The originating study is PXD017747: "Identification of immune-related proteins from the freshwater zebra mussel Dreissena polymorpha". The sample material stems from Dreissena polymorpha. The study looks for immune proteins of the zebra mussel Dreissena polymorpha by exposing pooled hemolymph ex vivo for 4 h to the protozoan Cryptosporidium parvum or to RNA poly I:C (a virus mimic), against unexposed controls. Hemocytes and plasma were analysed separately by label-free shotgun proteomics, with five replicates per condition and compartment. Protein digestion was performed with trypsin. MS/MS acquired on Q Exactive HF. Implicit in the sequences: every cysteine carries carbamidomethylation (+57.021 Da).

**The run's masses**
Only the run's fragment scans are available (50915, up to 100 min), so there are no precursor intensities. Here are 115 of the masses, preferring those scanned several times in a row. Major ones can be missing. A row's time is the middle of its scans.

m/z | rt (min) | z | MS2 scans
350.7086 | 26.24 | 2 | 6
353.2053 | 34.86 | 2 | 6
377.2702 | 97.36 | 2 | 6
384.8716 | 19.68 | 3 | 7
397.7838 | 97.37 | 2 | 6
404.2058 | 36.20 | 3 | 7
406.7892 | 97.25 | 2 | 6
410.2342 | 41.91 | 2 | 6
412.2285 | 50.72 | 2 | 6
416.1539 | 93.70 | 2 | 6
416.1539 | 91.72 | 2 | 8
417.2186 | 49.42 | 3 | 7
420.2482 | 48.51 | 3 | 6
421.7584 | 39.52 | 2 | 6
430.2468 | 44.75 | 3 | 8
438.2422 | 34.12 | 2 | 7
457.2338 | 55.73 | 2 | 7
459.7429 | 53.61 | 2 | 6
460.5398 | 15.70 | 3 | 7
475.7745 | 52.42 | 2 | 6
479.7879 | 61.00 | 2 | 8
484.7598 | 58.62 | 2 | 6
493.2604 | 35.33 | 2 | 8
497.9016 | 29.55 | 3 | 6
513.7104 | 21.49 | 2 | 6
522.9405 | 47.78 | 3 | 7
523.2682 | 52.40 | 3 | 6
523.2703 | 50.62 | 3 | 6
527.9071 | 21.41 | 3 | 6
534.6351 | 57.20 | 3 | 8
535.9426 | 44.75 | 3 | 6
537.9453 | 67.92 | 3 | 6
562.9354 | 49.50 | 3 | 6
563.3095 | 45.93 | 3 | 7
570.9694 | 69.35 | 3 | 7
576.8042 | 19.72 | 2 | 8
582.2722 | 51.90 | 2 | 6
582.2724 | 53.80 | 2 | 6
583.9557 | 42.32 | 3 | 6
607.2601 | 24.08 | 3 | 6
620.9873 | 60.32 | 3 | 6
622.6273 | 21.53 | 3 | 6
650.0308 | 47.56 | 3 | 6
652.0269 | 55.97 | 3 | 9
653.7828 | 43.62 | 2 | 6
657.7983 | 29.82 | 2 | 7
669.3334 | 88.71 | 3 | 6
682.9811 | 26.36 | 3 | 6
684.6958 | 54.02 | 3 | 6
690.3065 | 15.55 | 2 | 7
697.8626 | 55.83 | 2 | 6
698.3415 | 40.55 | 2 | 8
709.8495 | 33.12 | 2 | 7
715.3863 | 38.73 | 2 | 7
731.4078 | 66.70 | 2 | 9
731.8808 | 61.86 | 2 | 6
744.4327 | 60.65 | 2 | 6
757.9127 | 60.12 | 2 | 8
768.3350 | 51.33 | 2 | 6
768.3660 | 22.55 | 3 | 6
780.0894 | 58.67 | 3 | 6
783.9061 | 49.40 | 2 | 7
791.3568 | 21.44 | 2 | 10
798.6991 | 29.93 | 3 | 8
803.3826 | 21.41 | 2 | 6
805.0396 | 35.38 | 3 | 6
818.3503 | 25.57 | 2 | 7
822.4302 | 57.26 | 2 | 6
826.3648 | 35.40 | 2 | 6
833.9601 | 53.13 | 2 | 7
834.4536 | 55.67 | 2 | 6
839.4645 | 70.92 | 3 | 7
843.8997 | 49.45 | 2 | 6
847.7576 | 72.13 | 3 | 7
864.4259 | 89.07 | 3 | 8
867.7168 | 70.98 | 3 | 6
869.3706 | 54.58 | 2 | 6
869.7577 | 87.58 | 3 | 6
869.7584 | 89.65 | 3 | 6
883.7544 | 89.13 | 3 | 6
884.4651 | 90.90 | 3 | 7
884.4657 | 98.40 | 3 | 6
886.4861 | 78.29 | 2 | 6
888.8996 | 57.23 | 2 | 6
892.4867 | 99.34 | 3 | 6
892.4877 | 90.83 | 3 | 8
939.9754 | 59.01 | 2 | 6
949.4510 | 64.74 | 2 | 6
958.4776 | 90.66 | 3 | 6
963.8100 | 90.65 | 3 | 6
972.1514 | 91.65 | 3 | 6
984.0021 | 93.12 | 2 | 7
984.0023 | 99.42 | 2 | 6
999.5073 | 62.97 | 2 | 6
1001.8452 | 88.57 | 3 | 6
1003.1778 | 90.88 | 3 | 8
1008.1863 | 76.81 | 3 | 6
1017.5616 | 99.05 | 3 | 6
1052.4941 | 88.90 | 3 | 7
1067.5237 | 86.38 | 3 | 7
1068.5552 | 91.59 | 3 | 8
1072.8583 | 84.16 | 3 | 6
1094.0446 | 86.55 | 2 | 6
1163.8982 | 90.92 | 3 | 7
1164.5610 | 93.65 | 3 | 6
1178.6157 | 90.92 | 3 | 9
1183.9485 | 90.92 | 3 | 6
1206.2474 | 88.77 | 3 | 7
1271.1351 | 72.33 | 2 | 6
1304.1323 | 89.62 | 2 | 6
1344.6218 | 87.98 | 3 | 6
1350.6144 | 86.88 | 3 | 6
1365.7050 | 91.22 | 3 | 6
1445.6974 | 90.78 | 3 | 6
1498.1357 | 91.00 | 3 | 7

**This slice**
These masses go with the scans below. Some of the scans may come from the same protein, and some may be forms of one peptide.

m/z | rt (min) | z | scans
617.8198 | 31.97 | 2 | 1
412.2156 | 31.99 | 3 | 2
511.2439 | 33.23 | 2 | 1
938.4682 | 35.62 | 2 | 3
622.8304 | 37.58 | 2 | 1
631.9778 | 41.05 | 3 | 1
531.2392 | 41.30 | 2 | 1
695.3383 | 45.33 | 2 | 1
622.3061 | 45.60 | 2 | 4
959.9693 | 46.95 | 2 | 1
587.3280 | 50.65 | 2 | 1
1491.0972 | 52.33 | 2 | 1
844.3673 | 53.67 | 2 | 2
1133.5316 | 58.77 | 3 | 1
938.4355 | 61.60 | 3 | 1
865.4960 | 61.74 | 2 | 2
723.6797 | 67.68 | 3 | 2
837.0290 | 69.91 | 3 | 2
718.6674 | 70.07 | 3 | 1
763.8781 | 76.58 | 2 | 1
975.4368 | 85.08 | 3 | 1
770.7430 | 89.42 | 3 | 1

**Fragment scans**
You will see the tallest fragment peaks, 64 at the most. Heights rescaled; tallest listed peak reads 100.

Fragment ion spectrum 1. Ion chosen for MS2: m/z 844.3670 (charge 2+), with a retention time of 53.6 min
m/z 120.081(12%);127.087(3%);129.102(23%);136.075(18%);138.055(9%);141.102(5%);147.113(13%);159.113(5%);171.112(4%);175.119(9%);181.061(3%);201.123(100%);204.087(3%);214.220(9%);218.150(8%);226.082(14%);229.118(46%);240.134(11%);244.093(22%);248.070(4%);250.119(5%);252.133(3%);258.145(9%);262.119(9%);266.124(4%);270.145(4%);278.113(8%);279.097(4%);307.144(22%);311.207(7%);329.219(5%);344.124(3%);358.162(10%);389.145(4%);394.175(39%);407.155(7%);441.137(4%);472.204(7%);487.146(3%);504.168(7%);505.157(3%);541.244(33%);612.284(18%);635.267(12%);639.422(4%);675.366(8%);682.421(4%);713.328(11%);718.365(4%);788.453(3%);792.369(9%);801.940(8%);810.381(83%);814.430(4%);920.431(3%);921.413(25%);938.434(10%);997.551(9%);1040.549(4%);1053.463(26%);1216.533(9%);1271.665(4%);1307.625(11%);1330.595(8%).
Annotated peaks:
  201.123 a2
  810.381 y7
  229.118 b2
  394.175 y3
  541.244 y4
  1053.463 y9
  921.413 y8-NH3
  129.102 y1-H2O
  307.144 y2
  244.093 int EN
  136.075 imm(Y)
  612.284 y5
  226.082 int EN-H2O
  147.113 y1
  120.081 imm(F)
  635.267 b5
  713.328 y6
  358.162 b3
  938.434 y8
  1216.533 y10
  792.369 y7-H2O
  278.113 int NY
  407.155 int ENY
  472.204 b4
  250.119 int NY-CO
  279.097 int YD
  389.145 int ENY-H2O
  270.145 int PTA
  248.070 int SC
  920.431 y8-H2O
  252.133 int PTA-H2O
Matches:
1. DIENYDQPTAFSCK - 0.99
Protein: Sushi, von Willebrand factor type A, EGF and pentraxin domain-containing protein 1 (DPMN_153624, A0A9D4J685)

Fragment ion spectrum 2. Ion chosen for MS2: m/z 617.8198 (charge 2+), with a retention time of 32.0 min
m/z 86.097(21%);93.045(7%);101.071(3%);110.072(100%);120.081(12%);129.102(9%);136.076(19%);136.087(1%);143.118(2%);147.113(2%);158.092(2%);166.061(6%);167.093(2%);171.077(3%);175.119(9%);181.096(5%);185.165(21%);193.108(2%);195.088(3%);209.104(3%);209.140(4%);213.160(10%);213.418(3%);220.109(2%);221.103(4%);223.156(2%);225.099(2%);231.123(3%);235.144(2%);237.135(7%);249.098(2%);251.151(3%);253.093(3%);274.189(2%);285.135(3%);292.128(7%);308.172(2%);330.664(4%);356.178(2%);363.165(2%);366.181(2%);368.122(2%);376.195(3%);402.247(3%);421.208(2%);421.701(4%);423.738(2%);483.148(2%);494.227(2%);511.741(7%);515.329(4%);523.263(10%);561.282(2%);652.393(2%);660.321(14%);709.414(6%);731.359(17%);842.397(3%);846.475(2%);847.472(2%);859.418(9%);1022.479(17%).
Annotated peaks:
  110.072 imm(H)
  185.165 a2
  86.097 imm(L/I)
  136.076 imm(Y)
  731.359 y6
  1022.479 y8
  660.321 y5
  120.081 imm(F)
  523.263 y4
  213.160 b2
  175.119 y1
  859.418 y7
  292.128 int YQ
  511.741 y8++
  421.701 y7-NH3++
  330.664 y5++
  209.104 int AH
  101.071 imm(Q)
  842.397 y7-NH3
  376.195 y3
  285.135 int HF
  158.092 y1-NH3
  366.181 y6++
  421.208 y7-H2O++
  561.282 y9++
  363.165 int YQA
Matches:
1. LVYQAHFNSR - 0.99
Protein: Sushi, von Willebrand factor type A, EGF and pentraxin domain-containing protein 1 (DPMN_153624, A0A9D4J685)

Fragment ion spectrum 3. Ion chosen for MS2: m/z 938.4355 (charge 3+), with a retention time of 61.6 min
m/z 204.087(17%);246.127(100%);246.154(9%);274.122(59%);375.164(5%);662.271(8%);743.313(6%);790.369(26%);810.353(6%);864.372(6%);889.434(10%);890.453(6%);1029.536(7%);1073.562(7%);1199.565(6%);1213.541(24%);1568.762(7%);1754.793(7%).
Annotated peaks:
  246.127 a2
  274.122 b2
  790.369 y6
  1213.541 y20++
  889.434 y7
  662.271 y5
  1568.762 y13
  1073.562 y9
  375.164 int PYN
Matches:
1. CIIPYNCHADFGQYALVKNEEDR as its M+1 isotope - 0.90
Protein: Sushi, von Willebrand factor type A, EGF and pentraxin domain-containing protein 1 (DPMN_153624, A0A9D4J685)

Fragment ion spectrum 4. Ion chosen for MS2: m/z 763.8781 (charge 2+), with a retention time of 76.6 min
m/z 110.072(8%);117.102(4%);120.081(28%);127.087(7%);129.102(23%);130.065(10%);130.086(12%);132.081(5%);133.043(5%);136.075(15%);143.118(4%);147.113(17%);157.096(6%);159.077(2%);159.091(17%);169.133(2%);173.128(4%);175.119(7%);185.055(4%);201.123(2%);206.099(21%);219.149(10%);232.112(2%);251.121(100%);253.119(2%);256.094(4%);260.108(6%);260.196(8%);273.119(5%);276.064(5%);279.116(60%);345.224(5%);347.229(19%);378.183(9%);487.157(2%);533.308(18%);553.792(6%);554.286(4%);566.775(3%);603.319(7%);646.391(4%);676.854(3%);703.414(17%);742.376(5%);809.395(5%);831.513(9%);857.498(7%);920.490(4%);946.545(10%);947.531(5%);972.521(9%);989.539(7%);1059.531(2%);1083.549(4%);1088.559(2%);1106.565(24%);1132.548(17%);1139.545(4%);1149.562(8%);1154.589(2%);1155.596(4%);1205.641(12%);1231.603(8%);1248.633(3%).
Annotated peaks: none
Matches: unknown

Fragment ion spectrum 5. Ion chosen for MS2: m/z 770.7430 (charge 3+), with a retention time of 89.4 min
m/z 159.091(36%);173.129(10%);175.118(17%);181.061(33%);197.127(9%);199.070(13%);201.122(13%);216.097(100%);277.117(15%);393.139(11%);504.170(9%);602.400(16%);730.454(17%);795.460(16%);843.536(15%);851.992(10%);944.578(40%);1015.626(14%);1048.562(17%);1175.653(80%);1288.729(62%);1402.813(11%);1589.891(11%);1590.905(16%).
Annotated peaks:
  216.097 b2
  1175.653 y10
  1288.729 y11
  944.578 y8
  730.454 y6
  602.400 y5
  795.460 y14++
  1590.905 y14 isotope
  843.536 y7
  1015.626 y9
  201.122 int SL
  199.070 b2-NH3
  1589.891 y14
  393.139 int YND
  851.992 y15++
  173.129 int SL-CO
Matches:
1. SQYNDLTSLLCATLQSVLRK - 0.99
Protein: Importin N-terminal domain-containing protein (DPMN_172139, A0A9D4IFS8)

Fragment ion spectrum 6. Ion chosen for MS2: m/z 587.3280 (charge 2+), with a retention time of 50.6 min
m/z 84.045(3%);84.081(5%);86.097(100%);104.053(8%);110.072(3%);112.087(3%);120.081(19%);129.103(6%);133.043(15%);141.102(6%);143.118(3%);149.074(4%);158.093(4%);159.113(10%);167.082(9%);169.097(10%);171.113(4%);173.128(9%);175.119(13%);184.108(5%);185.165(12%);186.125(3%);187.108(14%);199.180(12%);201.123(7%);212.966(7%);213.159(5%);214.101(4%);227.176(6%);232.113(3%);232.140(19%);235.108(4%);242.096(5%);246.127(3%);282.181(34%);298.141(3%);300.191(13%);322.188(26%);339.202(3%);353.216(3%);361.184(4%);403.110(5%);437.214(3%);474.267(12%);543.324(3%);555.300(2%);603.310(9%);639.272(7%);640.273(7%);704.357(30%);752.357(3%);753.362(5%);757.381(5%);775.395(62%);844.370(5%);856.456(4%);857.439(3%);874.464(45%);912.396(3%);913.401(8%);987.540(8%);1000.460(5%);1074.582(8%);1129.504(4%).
Annotated peaks:
  86.097 imm(L/I)
  775.395 y7
  874.464 y8
  282.181 b3-H2O
  704.357 y6
  232.140 y2
  187.108 b2
  300.191 b3
  175.119 y1
  474.267 y4
  185.165 int IV-CO
  169.097 b2-H2O
  159.113 a2
  173.128 int SI-CO
  603.310 y5
  1074.582 y10
  987.540 y9
  201.123 int SI
  213.159 int IV
  757.381 y7-H2O
  856.456 y8-H2O
  158.093 y1-NH3
  171.113 int VA
  361.184 y3
  143.118 int VA-CO
  857.439 y8-NH3
  112.087 imm(R-NH3)
  84.045 imm(E-H2O)
Matches:
1. VSIVATEIEGR - 0.99
Protein: Sushi, von Willebrand factor type A, EGF and pentraxin domain-containing protein 1 (DPMN_153624, A0A9D4J685)

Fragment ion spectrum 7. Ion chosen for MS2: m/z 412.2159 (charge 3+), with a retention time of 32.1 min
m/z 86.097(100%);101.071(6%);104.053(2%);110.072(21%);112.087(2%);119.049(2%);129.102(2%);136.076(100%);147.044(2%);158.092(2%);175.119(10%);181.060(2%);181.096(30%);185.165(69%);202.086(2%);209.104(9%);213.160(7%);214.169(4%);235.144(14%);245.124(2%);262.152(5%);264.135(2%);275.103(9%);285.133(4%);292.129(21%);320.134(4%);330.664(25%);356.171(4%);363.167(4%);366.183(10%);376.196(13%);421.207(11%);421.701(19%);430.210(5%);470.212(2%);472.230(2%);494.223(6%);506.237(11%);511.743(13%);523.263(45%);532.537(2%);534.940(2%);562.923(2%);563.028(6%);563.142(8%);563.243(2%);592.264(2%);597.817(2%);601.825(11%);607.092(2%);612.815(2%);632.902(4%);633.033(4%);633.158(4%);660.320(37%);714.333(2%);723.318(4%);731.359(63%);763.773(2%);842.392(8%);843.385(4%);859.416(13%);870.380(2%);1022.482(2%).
The same neutral mass as scan 2, at another charge and at about the same time. The peaks in common include scan 2's y4, y5, y5++, y6, y6++, y7, y8 and y8++.
Annotated peaks:
  136.076 imm(Y)
  86.097 imm(L/I)
  185.165 a2
  731.359 y6
  523.263 y4
  660.320 y5
  330.664 y5++
  110.072 imm(H)
  292.129 int YQ
  421.701 y7-NH3++
  376.196 y3
  511.743 y8++
  859.416 y7
  421.207 y7-H2O++
  506.237 y4-NH3
  366.183 y6++
  175.119 y1
  209.104 int AH
  842.392 y7-NH3
  213.160 b2
  101.071 imm(Q)
  430.210 y7++
  262.152 y2
  285.133 int HF
  356.171 int AHF
  363.167 int YQA
  714.333 y6-NH3
  1022.482 y8
  245.124 y2-NH3
  158.092 y1-NH3
  112.087 imm(R-NH3)
  470.212 int AHFN
  264.135 int YQ-CO
Matches:
1. LVYQAHFNSR - 0.99
Protein: Sushi, von Willebrand factor type A, EGF and pentraxin domain-containing protein 1 (DPMN_153624, A0A9D4J685)

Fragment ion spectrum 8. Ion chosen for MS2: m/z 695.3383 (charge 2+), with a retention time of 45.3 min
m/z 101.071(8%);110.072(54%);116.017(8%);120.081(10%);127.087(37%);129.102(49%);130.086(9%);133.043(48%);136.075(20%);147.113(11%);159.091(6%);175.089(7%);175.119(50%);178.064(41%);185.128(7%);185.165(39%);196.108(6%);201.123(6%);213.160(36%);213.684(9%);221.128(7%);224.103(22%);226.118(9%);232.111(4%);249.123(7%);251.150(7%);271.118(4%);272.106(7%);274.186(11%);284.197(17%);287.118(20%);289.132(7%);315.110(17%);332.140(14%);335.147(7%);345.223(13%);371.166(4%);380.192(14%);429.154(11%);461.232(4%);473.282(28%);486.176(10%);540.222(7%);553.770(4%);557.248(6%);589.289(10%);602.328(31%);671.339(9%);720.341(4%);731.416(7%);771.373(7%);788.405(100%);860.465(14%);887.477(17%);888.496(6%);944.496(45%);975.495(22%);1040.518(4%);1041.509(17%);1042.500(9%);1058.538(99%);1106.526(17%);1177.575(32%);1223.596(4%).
Annotated peaks:
  788.405 y6
  1058.538 y9
  175.119 y1
  133.043 a1
  944.496 y8
  602.328 y5
  473.282 y4
  1041.509 y9-NH3
  315.110 b2-NH3
  887.477 y7
  332.140 b2
  345.223 y3
  274.186 y2
  429.154 b3-NH3
  486.176 b4-NH3
  101.071 imm(Q)
  771.373 y6-NH3
  159.091 imm(W)
  1040.518 y9-H2O
Matches:
1. CK(+43.01)NGVWEQAVR - 0.90
Protein: Sushi, von Willebrand factor type A, EGF and pentraxin domain-containing protein 1 (DPMN_153624, A0A9D4J685)

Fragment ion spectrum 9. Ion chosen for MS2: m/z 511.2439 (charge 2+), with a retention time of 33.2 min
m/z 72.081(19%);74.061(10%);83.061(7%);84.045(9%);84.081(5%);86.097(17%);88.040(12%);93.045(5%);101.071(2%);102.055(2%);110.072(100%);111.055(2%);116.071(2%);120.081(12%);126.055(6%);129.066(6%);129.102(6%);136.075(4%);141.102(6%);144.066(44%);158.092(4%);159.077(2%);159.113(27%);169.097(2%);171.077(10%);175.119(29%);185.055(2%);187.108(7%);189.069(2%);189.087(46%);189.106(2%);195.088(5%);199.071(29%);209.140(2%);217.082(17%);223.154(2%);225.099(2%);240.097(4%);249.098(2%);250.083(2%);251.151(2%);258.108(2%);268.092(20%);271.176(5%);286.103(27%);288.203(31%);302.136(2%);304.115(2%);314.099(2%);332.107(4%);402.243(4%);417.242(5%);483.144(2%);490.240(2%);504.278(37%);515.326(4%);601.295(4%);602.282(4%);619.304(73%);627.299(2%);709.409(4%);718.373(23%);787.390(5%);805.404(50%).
Annotated peaks:
  619.304 y5
  805.404 y7
  189.087 a2
  504.278 y4
  288.203 y2
  199.071 b2-H2O
  175.119 y1
  286.103 b3-H2O
  159.113 int SV-CO
  718.373 y6
  72.081 imm(V)
  86.097 imm(L/I)
  217.082 b2
  88.040 a1
  74.061 imm(T)
  84.045 imm(E-H2O)
  187.108 int SV
  271.176 y2-NH3
  417.242 y3
  787.390 y7-H2O
  601.295 y5-H2O
  332.107 int DSE
  602.282 y5-NH3
  158.092 y1-NH3
  302.136 int SVD
  314.099 int DSE-H2O
  102.055 imm(E)
  169.097 int SV-H2O
  304.115 b3
Matches:
1. DTSVDSELR - 0.99
Protein: Vitellogenin domain-containing protein (DPMN_105049, A0A9D4HE65)

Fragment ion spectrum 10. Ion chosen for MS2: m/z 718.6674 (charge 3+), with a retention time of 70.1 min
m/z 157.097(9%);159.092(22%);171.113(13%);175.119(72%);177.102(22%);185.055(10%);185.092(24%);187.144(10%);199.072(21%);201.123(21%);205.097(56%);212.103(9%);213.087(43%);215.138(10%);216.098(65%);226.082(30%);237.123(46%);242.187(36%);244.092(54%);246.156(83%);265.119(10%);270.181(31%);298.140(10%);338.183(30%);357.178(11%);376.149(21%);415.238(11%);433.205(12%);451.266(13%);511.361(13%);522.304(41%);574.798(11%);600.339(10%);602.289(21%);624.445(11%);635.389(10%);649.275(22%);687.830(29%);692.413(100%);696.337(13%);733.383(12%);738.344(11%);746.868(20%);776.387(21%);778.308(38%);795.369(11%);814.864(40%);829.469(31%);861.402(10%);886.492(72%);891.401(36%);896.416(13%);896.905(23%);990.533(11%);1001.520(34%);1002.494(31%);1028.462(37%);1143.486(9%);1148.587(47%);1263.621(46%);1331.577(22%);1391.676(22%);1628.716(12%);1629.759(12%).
Annotated peaks:
  692.413 y6
  886.492 y8
  175.119 y1
  216.098 int NT
  205.097 b2
  244.092 int QD
  1148.587 y10
  1263.621 y11
  522.304 y4
  1001.520 y9
  829.469 y7
  338.183 y2
  687.830 y12-NH3++
  177.102 a2
  1391.676 y12
  746.868 y13++
  696.337 y12++
  451.266 y3
  171.113 int GL
  433.205 b4
  795.369 y14-NH3++
  738.344 y13-NH3++
  574.798 y10++
  415.238 y7++
  635.389 y5
  861.402 y15++
Matches:
1. FGLDDNTQDFN(+0.98)GHGIALYR - 0.99
Protein: Rab GDP dissociation inhibitor (DPMN_121140, A0A9D4GSZ6)

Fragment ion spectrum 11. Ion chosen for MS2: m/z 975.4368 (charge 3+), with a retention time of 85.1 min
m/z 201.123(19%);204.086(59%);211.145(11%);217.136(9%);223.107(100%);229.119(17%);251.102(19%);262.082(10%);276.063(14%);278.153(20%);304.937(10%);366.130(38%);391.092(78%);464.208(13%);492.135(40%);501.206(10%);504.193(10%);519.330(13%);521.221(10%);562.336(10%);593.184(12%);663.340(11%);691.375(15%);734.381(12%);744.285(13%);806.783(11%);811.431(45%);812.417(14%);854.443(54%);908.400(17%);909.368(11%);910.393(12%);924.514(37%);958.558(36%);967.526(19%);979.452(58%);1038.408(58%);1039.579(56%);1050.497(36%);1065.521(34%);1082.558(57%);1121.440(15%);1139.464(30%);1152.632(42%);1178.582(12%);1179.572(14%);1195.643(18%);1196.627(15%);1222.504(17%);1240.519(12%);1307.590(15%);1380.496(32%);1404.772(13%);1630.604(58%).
Annotated peaks:
  223.107 a2
  391.092 int CDD
  1038.408 b9
  1630.604 b14
  1082.558 y8
  854.443 y6
  492.135 int TCDD
  366.130 b3
  1065.521 y8-NH3
  1139.464 b10
  278.153 y2
  967.526 y7
  251.102 b2
  201.123 int LD-CO
  1195.643 y9
  1222.504 b11-H2O
  229.119 int LD
  691.375 y5
  1121.440 b10-H2O
  276.063 int CD
  744.285 b7-H2O
  1240.519 b11
  909.368 b8
  806.783 b14-H2O++
  562.336 y4
  521.221 int DLYE
  501.206 int SHFE
Matches:
1. SYDATSHFETTCDDVLDLYEK(+43.01)IMK - 0.90
Protein: Rab GDP dissociation inhibitor (DPMN_121140, A0A9D4GSZ6)

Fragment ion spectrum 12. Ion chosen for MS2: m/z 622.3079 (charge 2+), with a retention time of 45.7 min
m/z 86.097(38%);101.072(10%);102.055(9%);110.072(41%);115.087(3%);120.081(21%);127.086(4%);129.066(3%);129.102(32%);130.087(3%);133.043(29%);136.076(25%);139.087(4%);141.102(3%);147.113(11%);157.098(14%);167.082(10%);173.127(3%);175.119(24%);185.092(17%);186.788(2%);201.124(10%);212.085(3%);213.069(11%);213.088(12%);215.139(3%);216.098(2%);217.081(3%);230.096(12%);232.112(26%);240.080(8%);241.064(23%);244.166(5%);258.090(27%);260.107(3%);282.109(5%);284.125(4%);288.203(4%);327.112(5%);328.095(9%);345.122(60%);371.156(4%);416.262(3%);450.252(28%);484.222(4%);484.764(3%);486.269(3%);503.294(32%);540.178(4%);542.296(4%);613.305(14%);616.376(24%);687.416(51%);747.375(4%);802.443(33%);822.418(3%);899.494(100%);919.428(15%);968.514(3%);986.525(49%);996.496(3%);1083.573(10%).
Annotated peaks:
  899.494 y8
  345.122 b3
  687.416 y6
  986.525 y9
  86.097 imm(L/I)
  802.443 y7
  503.294 y4
  133.043 a1
  450.252 y8++
  258.090 b2
  616.376 y5
  175.119 y1
  185.092 int PS
  613.305 parent-H2O++
  157.098 int PS-CO
  213.088 int PD
  230.096 a2
  167.082 int PS-H2O
  201.124 int LS
  101.072 imm(Q)
  1083.573 y10
  240.080 b2-H2O
  327.112 b3-H2O
  288.203 y2
  542.296 y10++
  284.125 int PDA
  371.156 int SPDA
  484.764 y9-H2O++
  173.127 int LS-CO
  968.514 y9-H2O
  416.262 y3
  486.269 y4-NH3
  216.098 int SQ
Matches:
1. CPSPDALSQIR - 0.99
Protein: Vitellogenin domain-containing protein (DPMN_105049, A0A9D4HE65)

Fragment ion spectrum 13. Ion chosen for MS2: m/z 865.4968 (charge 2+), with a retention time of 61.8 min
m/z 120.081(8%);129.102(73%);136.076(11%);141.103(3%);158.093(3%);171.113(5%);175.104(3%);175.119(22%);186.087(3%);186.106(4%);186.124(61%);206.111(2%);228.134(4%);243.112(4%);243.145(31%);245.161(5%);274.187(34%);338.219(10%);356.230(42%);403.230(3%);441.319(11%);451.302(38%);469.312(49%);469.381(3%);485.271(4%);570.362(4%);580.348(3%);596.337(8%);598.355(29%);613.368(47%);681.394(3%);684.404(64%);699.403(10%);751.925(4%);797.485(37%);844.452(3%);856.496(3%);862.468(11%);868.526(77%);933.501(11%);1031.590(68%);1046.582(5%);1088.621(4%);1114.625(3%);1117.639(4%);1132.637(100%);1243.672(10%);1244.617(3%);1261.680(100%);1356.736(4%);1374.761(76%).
Annotated peaks:
  1261.680 y11
  1374.761 y12
  129.102 y1-H2O
  684.404 b6
  469.312 b4
  356.230 b3
  451.302 b4-H2O
  797.485 b7
  243.145 b2
  441.319 a4
  933.501 y8
  1243.672 y11-H2O
  338.219 b3-H2O
  120.081 imm(F)
  1046.582 y9
  228.134 int NL
  1356.736 y12-H2O
  856.496 parent-H2O++
Matches:
1. KNLLSQIEVGEFPKK - 0.80
Protein: TIR domain-containing protein (DPMN_057607, A0A9D4HC97), if the peptide is right

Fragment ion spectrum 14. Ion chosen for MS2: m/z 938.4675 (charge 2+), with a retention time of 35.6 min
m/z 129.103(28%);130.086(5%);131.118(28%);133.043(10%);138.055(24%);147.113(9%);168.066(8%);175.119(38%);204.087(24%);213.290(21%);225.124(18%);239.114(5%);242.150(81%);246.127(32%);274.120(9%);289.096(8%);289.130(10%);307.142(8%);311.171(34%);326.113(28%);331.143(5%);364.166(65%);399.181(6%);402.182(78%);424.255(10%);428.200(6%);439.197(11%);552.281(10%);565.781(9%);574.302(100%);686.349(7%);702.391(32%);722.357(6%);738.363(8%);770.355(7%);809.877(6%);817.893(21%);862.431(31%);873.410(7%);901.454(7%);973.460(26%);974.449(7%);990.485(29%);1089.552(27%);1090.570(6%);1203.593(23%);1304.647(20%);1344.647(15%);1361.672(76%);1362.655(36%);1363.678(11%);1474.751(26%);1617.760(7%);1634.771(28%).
Annotated peaks:
  574.302 y5
  242.150 b2
  402.182 b3
  1361.672 y12
  364.166 y3
  702.391 y6
  246.127 int CL-CO
  862.431 y7
  990.485 y8
  1634.771 y14
  129.103 y1-H2O
  1089.552 y9
  1474.751 y13
  973.460 y8-NH3
  1203.593 y10
  817.893 y14++
  1304.647 y11
  225.124 b2-NH3
  1344.647 y12-NH3
  289.130 y2-H2O
  133.043 imm(C(cam))
  274.120 int CL
  147.113 y1
  307.142 y2
  289.096 int QC
  873.410 y15-NH3++
  1617.760 y14-NH3
  770.355 b7-NH3
  331.143 int CLG
  130.086 y1-NH3
Matches:
1. IQCLGTNVQCKPIGCK - 0.99
Protein: Sushi, von Willebrand factor type A, EGF and pentraxin domain-containing protein 1 (DPMN_153624, A0A9D4J685)

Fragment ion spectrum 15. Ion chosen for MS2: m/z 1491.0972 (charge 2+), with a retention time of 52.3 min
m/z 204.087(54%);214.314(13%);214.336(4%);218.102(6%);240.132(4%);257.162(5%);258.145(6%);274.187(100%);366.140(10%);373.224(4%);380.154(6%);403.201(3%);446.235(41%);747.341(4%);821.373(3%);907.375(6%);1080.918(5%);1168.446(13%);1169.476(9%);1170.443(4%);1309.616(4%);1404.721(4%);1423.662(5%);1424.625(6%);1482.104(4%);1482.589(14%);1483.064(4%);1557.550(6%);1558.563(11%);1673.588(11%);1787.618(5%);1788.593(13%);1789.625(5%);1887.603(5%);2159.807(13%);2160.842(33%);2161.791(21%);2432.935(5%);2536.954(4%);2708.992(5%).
Annotated peaks:
  274.187 y2
  446.235 y4
  2160.842 y17
  1482.589 parent-NH3++
  1788.593 y14
  1168.446 y9
  1673.588 y13
  1558.563 y12
  258.145 b3
  907.375 y7
  2432.935 y20
  1423.662 b13
  1080.918 y17++
  257.162 y2-NH3
  1482.104 parent-H2O++
  747.341 y6
  373.224 int PFK
  240.132 b3-H2O
  821.373 b8
  403.201 b4-H2O
Matches:
1. GVTYQSGQPFKDDCN(+0.98)DCTCWDGDVR - 0.55
Protein: Sushi, von Willebrand factor type A, EGF and pentraxin domain-containing protein 1 (DPMN_153624, A0A9D4J685), if the peptide is right

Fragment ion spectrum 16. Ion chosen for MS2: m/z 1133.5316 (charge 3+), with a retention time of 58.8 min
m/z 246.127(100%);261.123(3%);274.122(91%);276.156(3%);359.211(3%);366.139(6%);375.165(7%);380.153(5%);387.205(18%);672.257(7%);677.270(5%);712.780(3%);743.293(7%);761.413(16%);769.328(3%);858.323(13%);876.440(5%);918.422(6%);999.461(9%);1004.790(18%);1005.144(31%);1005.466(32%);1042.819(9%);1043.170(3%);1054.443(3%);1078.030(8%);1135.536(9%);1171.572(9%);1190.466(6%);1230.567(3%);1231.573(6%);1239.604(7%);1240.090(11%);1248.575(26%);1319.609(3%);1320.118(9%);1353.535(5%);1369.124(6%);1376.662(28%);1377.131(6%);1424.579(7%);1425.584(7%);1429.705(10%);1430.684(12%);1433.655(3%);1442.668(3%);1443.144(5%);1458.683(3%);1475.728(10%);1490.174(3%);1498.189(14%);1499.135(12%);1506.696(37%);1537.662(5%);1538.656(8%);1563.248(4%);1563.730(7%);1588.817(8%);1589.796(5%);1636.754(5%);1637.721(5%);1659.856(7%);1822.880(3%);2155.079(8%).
Annotated peaks:
  246.127 a2
  274.122 b2
  1506.696 y25++
  1005.466 y8
  1376.662 y11
  1248.575 y10
  387.205 b3
  761.413 y6
  1498.189 y25-NH3++
  1475.728 y12
  1135.536 y19++
  1588.817 y13
  1078.030 y18++
  2155.079 y18
  1239.604 y21++
  743.293 int PYNCHA
  375.165 int PYN
  1659.856 y14
  672.257 int PYNCH
  876.440 y7
  1563.248 y26++
  359.211 a3
  1230.567 y10-H2O
  261.123 int PY
  1319.609 b22++
  1458.683 y12-NH3
  276.156 y2
Matches:
1. CIIPYNCHADFGQYALVKNEEDRTVEEK - 0.99
Protein: Sushi, von Willebrand factor type A, EGF and pentraxin domain-containing protein 1 (DPMN_153624, A0A9D4J685)

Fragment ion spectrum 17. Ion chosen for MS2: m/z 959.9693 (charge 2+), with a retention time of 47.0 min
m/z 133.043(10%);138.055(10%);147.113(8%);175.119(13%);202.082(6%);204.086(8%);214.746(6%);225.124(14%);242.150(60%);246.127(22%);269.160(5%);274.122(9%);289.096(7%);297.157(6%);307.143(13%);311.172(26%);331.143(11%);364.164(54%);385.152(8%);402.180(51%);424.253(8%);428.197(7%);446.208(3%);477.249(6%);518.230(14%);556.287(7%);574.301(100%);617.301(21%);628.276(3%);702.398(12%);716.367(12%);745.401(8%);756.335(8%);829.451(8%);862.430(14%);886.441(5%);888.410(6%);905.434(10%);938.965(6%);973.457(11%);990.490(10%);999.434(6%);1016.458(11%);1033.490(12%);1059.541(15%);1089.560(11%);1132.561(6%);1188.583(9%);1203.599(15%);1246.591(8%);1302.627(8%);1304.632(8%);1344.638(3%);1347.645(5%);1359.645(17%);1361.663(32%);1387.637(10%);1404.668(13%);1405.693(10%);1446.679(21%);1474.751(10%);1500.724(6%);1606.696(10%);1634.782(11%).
Against scan 14, this peptide measures about 43.00 Da heavier. Recurring here: scan 14's b2, b3, y1, y2, y3 and y5. Shifted by that mass: scan 14's y6 to 745.401, y7 to 905.434, y8 to 1033.490, y9 to 1132.561, y10 to 1246.591.
Annotated peaks:
  574.301 y5
  242.150 b2
  364.164 y3
  402.180 b3
  246.127 int CL-CO
  225.124 b2-NH3
  1404.668 y12
  307.143 y2
  1033.490 y8
  1016.458 y8-NH3
  331.143 int CLG
  133.043 imm(C(cam))
  905.434 y7
  1387.637 y12-NH3
  274.122 int CL
  147.113 y1
  745.401 y6
  1246.591 y10
  385.152 b3-NH3
  289.096 int QC
  428.197 int PIGC
  888.410 y7-NH3
  1132.561 y9
  1500.724 y13-NH3
  477.249 y4
  1347.645 y11
  269.160 int K(+43.01)P
  886.441 b8
Matches:
1. IQCLGTNVQCK(+43.01)PIGCK - 0.90
Protein: Sushi, von Willebrand factor type A, EGF and pentraxin domain-containing protein 1 (DPMN_153624, A0A9D4J685)

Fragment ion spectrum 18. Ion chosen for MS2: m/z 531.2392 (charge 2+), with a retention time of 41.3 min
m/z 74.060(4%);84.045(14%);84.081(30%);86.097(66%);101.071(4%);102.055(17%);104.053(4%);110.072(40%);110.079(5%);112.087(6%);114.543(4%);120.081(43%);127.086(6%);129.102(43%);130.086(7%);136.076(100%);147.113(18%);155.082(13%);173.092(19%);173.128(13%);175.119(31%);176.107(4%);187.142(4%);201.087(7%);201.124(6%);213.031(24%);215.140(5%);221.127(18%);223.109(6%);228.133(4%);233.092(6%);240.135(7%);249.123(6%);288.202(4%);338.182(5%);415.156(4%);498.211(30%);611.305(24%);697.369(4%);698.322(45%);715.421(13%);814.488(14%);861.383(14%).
Annotated peaks:
  136.076 imm(Y)
  86.097 imm(L/I)
  698.322 y5
  175.119 y1
  498.211 y3
  611.305 y4
  173.092 a2
  102.055 a1
  84.045 imm(E-H2O)
  861.383 y6
  173.128 int SL-CO
  201.087 b2
  112.087 imm(R-NH3)
  201.124 int SL
  338.182 y2
Matches:
1. EAYSLCYR - 0.99
Protein: COP9 signalosome complex subunit 6 (DPMN_138787, A0A9D4JFX9)

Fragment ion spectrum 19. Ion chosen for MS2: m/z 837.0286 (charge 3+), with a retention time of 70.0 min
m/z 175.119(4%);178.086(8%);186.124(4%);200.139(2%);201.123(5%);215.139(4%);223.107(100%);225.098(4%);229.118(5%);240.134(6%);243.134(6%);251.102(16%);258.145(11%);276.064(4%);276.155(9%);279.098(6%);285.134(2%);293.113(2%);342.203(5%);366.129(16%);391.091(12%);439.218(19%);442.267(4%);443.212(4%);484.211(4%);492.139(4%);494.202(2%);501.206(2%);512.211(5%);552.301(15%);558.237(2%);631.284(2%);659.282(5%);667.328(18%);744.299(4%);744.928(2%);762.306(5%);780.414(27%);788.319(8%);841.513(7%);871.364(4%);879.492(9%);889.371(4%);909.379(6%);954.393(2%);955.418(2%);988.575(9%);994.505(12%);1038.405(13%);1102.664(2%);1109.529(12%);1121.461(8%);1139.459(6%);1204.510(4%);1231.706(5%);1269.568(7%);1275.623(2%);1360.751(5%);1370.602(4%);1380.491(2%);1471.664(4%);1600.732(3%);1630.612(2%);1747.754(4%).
Compared with scan 11, this peptide measures about 415.22 Da lighter. Recurring here: that scan's b2, b3, b8, b9, b10 and b14. Moved by the same mass: that scan's y5 to 276.155 (y2 here), y6 to 439.218 (y3 here), y7 to 552.301 (y4 here), y8 to 667.328 (y5 here), y9 to 780.414 (y6 here).
Annotated peaks:
  223.107 a2
  780.414 y6
  439.218 y3
  667.328 y5
  251.102 b2
  366.129 b3
  552.301 y4
  1038.405 b9
  1109.529 y9
  391.091 int CDD
  994.505 y8
  258.145 y2-H2O
  276.155 y2
  879.492 y7
  1121.461 b10-H2O
  1269.568 y10
  279.098 int YD
  1139.459 b10
  909.379 b8
  342.203 int LDL
  229.118 int LD
  762.306 b7
  201.123 int LD-CO
  443.212 int DDVL
  276.064 int CD
  1471.664 y12
  225.098 int SH
  744.299 b7-H2O
  492.139 int TCDD
  1370.602 y11
  1747.754 y14
  285.134 int HF
  501.206 int SHFE
  1630.612 b14
  293.113 int YE
Matches:
1. SYDATSHFETTCDDVLDLYEK - 0.99
Protein: Rab GDP dissociation inhibitor (DPMN_121140, A0A9D4GSZ6)

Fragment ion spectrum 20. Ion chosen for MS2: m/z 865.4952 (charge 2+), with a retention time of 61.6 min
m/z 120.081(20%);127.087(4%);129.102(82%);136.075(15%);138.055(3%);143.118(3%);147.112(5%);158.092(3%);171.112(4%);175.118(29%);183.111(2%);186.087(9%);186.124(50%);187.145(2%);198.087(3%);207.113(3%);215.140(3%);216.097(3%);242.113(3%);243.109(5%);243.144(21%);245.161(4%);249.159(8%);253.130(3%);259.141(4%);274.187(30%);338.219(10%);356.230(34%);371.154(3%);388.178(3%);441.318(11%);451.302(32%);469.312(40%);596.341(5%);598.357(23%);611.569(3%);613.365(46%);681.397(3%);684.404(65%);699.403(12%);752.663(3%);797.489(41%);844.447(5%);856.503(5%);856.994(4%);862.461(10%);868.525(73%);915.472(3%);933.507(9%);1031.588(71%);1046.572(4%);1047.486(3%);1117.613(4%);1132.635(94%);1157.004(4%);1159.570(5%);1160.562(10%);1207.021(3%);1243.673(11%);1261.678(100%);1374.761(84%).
Annotated peaks:
  1261.678 y11
  1374.761 y12
  129.102 y1-H2O
  684.404 b6
  797.489 b7
  469.312 b4
  356.230 b3
  451.302 b4-H2O
  243.144 b2
  120.081 imm(F)
  441.318 a4
  1243.673 y11-H2O
  338.219 b3-H2O
  933.507 y8
  856.503 parent-H2O++
  147.112 y1
  856.994 parent-NH3++
  1046.572 y9
  216.097 int SQ
  198.087 int SQ-H2O
Matches:
1. KNLLSQIEVGEFPKK - 0.75
Protein: TIR domain-containing protein (DPMN_057607, A0A9D4HC97), if the peptide is right

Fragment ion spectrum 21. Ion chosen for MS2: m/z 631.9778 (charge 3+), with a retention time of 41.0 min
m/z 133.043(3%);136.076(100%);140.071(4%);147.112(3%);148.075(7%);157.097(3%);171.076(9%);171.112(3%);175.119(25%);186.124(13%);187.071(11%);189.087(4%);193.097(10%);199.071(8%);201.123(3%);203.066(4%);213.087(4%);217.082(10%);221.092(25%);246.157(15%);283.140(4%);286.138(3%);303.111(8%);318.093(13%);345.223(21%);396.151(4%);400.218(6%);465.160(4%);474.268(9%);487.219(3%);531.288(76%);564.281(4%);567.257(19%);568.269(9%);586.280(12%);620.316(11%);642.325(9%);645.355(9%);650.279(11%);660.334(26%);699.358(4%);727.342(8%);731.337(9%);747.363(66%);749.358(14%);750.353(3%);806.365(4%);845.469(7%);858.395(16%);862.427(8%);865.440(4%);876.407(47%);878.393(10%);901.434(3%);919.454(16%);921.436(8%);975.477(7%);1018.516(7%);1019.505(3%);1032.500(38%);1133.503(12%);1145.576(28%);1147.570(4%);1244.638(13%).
Annotated peaks:
  136.076 imm(Y)
  531.288 y5
  747.363 y7
  876.407 y8
  1032.500 y10
  1145.576 y11
  660.334 y6
  221.092 b2
  175.119 y1
  345.223 y3
  858.395 y8-H2O
  919.454 b9
  246.157 y2
  749.358 b7
  1244.638 y12
  186.124 int GK
  187.071 int GE
  650.279 b6
  193.097 a2
  217.082 int ES
  474.268 y4
  642.325 y6-H2O
  731.337 b7-H2O
  199.071 int ES-H2O
  862.427 b8
  975.477 y9
  1018.516 b10
  400.218 int DGKV
  465.160 b4
  189.087 int ES-CO
  1147.570 b11
  564.281 y11-H2O++
  157.097 int GV
  901.434 b9-H2O
  171.112 int IG
  286.138 int GVE
Matches:
1. YGEDGKVIGVESEGEVAR - 0.99
Protein: Rab GDP dissociation inhibitor (DPMN_121140, A0A9D4GSZ6)

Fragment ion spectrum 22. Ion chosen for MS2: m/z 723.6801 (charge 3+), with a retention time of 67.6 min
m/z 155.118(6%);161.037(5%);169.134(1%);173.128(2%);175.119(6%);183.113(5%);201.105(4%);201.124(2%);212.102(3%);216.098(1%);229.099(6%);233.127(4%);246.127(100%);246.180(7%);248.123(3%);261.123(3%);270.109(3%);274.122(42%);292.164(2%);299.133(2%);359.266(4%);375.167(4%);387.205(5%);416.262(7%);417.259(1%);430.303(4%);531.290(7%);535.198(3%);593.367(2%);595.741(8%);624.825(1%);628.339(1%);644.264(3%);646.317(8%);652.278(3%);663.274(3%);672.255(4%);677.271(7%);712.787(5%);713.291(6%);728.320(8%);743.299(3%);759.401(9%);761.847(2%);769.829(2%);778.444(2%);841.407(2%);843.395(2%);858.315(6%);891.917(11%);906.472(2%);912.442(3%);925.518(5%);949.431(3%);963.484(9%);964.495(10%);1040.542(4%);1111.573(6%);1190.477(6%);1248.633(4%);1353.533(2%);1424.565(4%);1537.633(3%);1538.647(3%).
Relative to scan 16, this peptide measures about 1229.55 Da lighter. Shared peaks include scan 16's b2 and b3. Moved by the same mass, divided by the ion's charge: scan 16's y12 to 246.180 (y2 here), y13 to 359.266 (y3 here), y14 to 430.303 (y4 here), y18 to 925.518 (y8 here), y21++ to 624.825 (y11++ here).
Annotated peaks:
  246.127 a2
  274.122 b2
  891.917 y15++
  246.180 y2
  1111.573 y10
  925.518 y8
  387.205 b3
  375.167 int PYN
  359.266 y3
  1040.542 y9
  233.127 int PY-CO
  430.303 y4
  1248.633 y11
  672.255 int PYNCH
  261.123 int PY
  535.198 int PYNC
  778.444 y7
  761.847 y13++
  593.367 y5
  843.395 y14++
  624.825 y11++
Matches:
1. CIIPYNCHADFGQYALVK - 0.99
Protein: Sushi, von Willebrand factor type A, EGF and pentraxin domain-containing protein 1 (DPMN_153624, A0A9D4J685)

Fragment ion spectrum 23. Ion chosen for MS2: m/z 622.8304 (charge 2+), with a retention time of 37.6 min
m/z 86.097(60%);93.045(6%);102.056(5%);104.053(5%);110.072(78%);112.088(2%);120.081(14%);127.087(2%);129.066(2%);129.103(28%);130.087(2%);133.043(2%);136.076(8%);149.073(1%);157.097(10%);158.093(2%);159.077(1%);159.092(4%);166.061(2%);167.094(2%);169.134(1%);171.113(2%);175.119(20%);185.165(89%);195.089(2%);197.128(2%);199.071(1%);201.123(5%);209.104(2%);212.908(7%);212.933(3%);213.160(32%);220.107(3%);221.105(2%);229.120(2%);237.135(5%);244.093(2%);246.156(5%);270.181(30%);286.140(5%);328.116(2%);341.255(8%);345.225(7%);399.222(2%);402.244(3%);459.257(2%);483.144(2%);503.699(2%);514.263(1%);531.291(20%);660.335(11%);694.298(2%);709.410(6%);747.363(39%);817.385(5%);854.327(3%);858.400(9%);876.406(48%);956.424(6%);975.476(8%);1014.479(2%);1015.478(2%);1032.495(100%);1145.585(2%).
Compared with scan 21, the neutral mass is about 649.27 Da lighter. Shared peaks include that scan's y3, y5, y6, y7, y8, y9, y10 and y11. Moved by the same mass: scan 21's b8 to 213.160 (b2 here), b9 to 270.181 (b3 here).
Annotated peaks:
  1032.495 y10
  185.165 a2
  86.097 imm(L/I)
  876.406 y8
  747.363 y7
  213.160 b2
  270.181 b3
  129.103 int GV-CO
  531.291 y5
  175.119 y1
  660.335 y6
  157.097 int GV
  858.400 y8-H2O
  975.476 y9
  345.225 y3
  102.056 imm(E)
  201.123 int VE-CO
  286.140 int GVE
  246.156 y2
  1145.585 y11
  171.113 int IG
  229.120 int VE
  1015.478 y10-NH3
  158.093 y1-NH3
  1014.479 y10-H2O
  399.222 int IGVE
  112.088 imm(R-NH3)
  514.263 y5-NH3
Matches:
1. VIGVESEGEVAR - 0.99
Protein: Rab GDP dissociation inhibitor (DPMN_121140, A0A9D4GSZ6)

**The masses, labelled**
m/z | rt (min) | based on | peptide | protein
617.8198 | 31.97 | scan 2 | LVYQAHFNSR | Sushi, von Willebrand factor type A, EGF and pentraxin domain-containing protein 1 (A0A9D4J685)
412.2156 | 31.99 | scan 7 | LVYQAHFNSR | Sushi, von Willebrand factor type A, EGF and pentraxin domain-containing protein 1 (A0A9D4J685)
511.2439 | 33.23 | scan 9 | DTSVDSELR | Vitellogenin domain-containing protein (A0A9D4HE65)
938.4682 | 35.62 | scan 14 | IQCLGTNVQCKPIGCK | Sushi, von Willebrand factor type A, EGF and pentraxin domain-containing protein 1 (A0A9D4J685)
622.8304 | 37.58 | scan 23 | VIGVESEGEVAR | Rab GDP dissociation inhibitor (A0A9D4GSZ6)
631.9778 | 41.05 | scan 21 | YGEDGKVIGVESEGEVAR | Rab GDP dissociation inhibitor (A0A9D4GSZ6)
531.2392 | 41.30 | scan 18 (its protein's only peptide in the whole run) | EAYSLCYR | COP9 signalosome complex subunit 6 (A0A9D4JFX9) (rests on one peptide)
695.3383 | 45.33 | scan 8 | CK(+43.01)NGVWEQAVR | Sushi, von Willebrand factor type A, EGF and pentraxin domain-containing protein 1 (A0A9D4J685)
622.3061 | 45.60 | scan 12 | CPSPDALSQIR | Vitellogenin domain-containing protein (A0A9D4HE65)
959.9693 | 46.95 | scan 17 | IQCLGTNVQCK(+43.01)PIGCK | Sushi, von Willebrand factor type A, EGF and pentraxin domain-containing protein 1 (A0A9D4J685)
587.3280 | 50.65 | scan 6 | VSIVATEIEGR | Sushi, von Willebrand factor type A, EGF and pentraxin domain-containing protein 1 (A0A9D4J685)
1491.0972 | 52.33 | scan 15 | GVTYQSGQPFKDDCN(+0.98)DCTCWDGDVR (uncertain) | Sushi, von Willebrand factor type A, EGF and pentraxin domain-containing protein 1 (A0A9D4J685), if the peptide is right
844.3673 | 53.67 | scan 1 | DIENYDQPTAFSCK | Sushi, von Willebrand factor type A, EGF and pentraxin domain-containing protein 1 (A0A9D4J685)
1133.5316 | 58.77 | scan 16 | CIIPYNCHADFGQYALVKNEEDRTVEEK | Sushi, von Willebrand factor type A, EGF and pentraxin domain-containing protein 1 (A0A9D4J685)
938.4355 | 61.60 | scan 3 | CIIPYNCHADFGQYALVKNEEDR as its M+1 isotope | Sushi, von Willebrand factor type A, EGF and pentraxin domain-containing protein 1 (A0A9D4J685)
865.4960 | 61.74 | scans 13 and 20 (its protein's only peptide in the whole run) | KNLLSQIEVGEFPKK (uncertain) | TIR domain-containing protein (A0A9D4HC97), if the peptide is right (rests on one peptide)
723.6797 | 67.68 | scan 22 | CIIPYNCHADFGQYALVK | Sushi, von Willebrand factor type A, EGF and pentraxin domain-containing protein 1 (A0A9D4J685)
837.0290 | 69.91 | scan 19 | SYDATSHFETTCDDVLDLYEK | Rab GDP dissociation inhibitor (A0A9D4GSZ6)
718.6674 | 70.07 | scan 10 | FGLDDNTQDFN(+0.98)GHGIALYR | Rab GDP dissociation inhibitor (A0A9D4GSZ6)
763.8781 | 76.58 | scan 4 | unknown | -
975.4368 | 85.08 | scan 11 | SYDATSHFETTCDDVLDLYEK(+43.01)IMK | Rab GDP dissociation inhibitor (A0A9D4GSZ6)
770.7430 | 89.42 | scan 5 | SQYNDLTSLLCATLQSVLRK | Importin N-terminal domain-containing protein (A0A9D4IFS8)

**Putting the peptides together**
- Scans 1, 2, 3, 6, 7, 8, 14, 16, 17 and 22: 8 peptides of Sushi, von Willebrand factor type A, EGF and pentraxin domain-containing protein 1 (DPMN_153624, A0A9D4J685). These scans cover residues 511-520, 576-603, 701-711, 753-766, 818-828 and 975-990 of its 1313 residues. Scan 15 may belong here too.
- Scans 9 and 12: 2 peptides of Vitellogenin domain-containing protein (DPMN_105049, A0A9D4HE65). These scans cover residues 10-18 and 28-38 of its 53 residues.
- Scans 10, 11, 19, 21 and 23: 5 peptides of Rab GDP dissociation inhibitor (DPMN_121140, A0A9D4GSZ6). These scans cover residues 175-193, 260-277 and 404-427 of its 443 residues.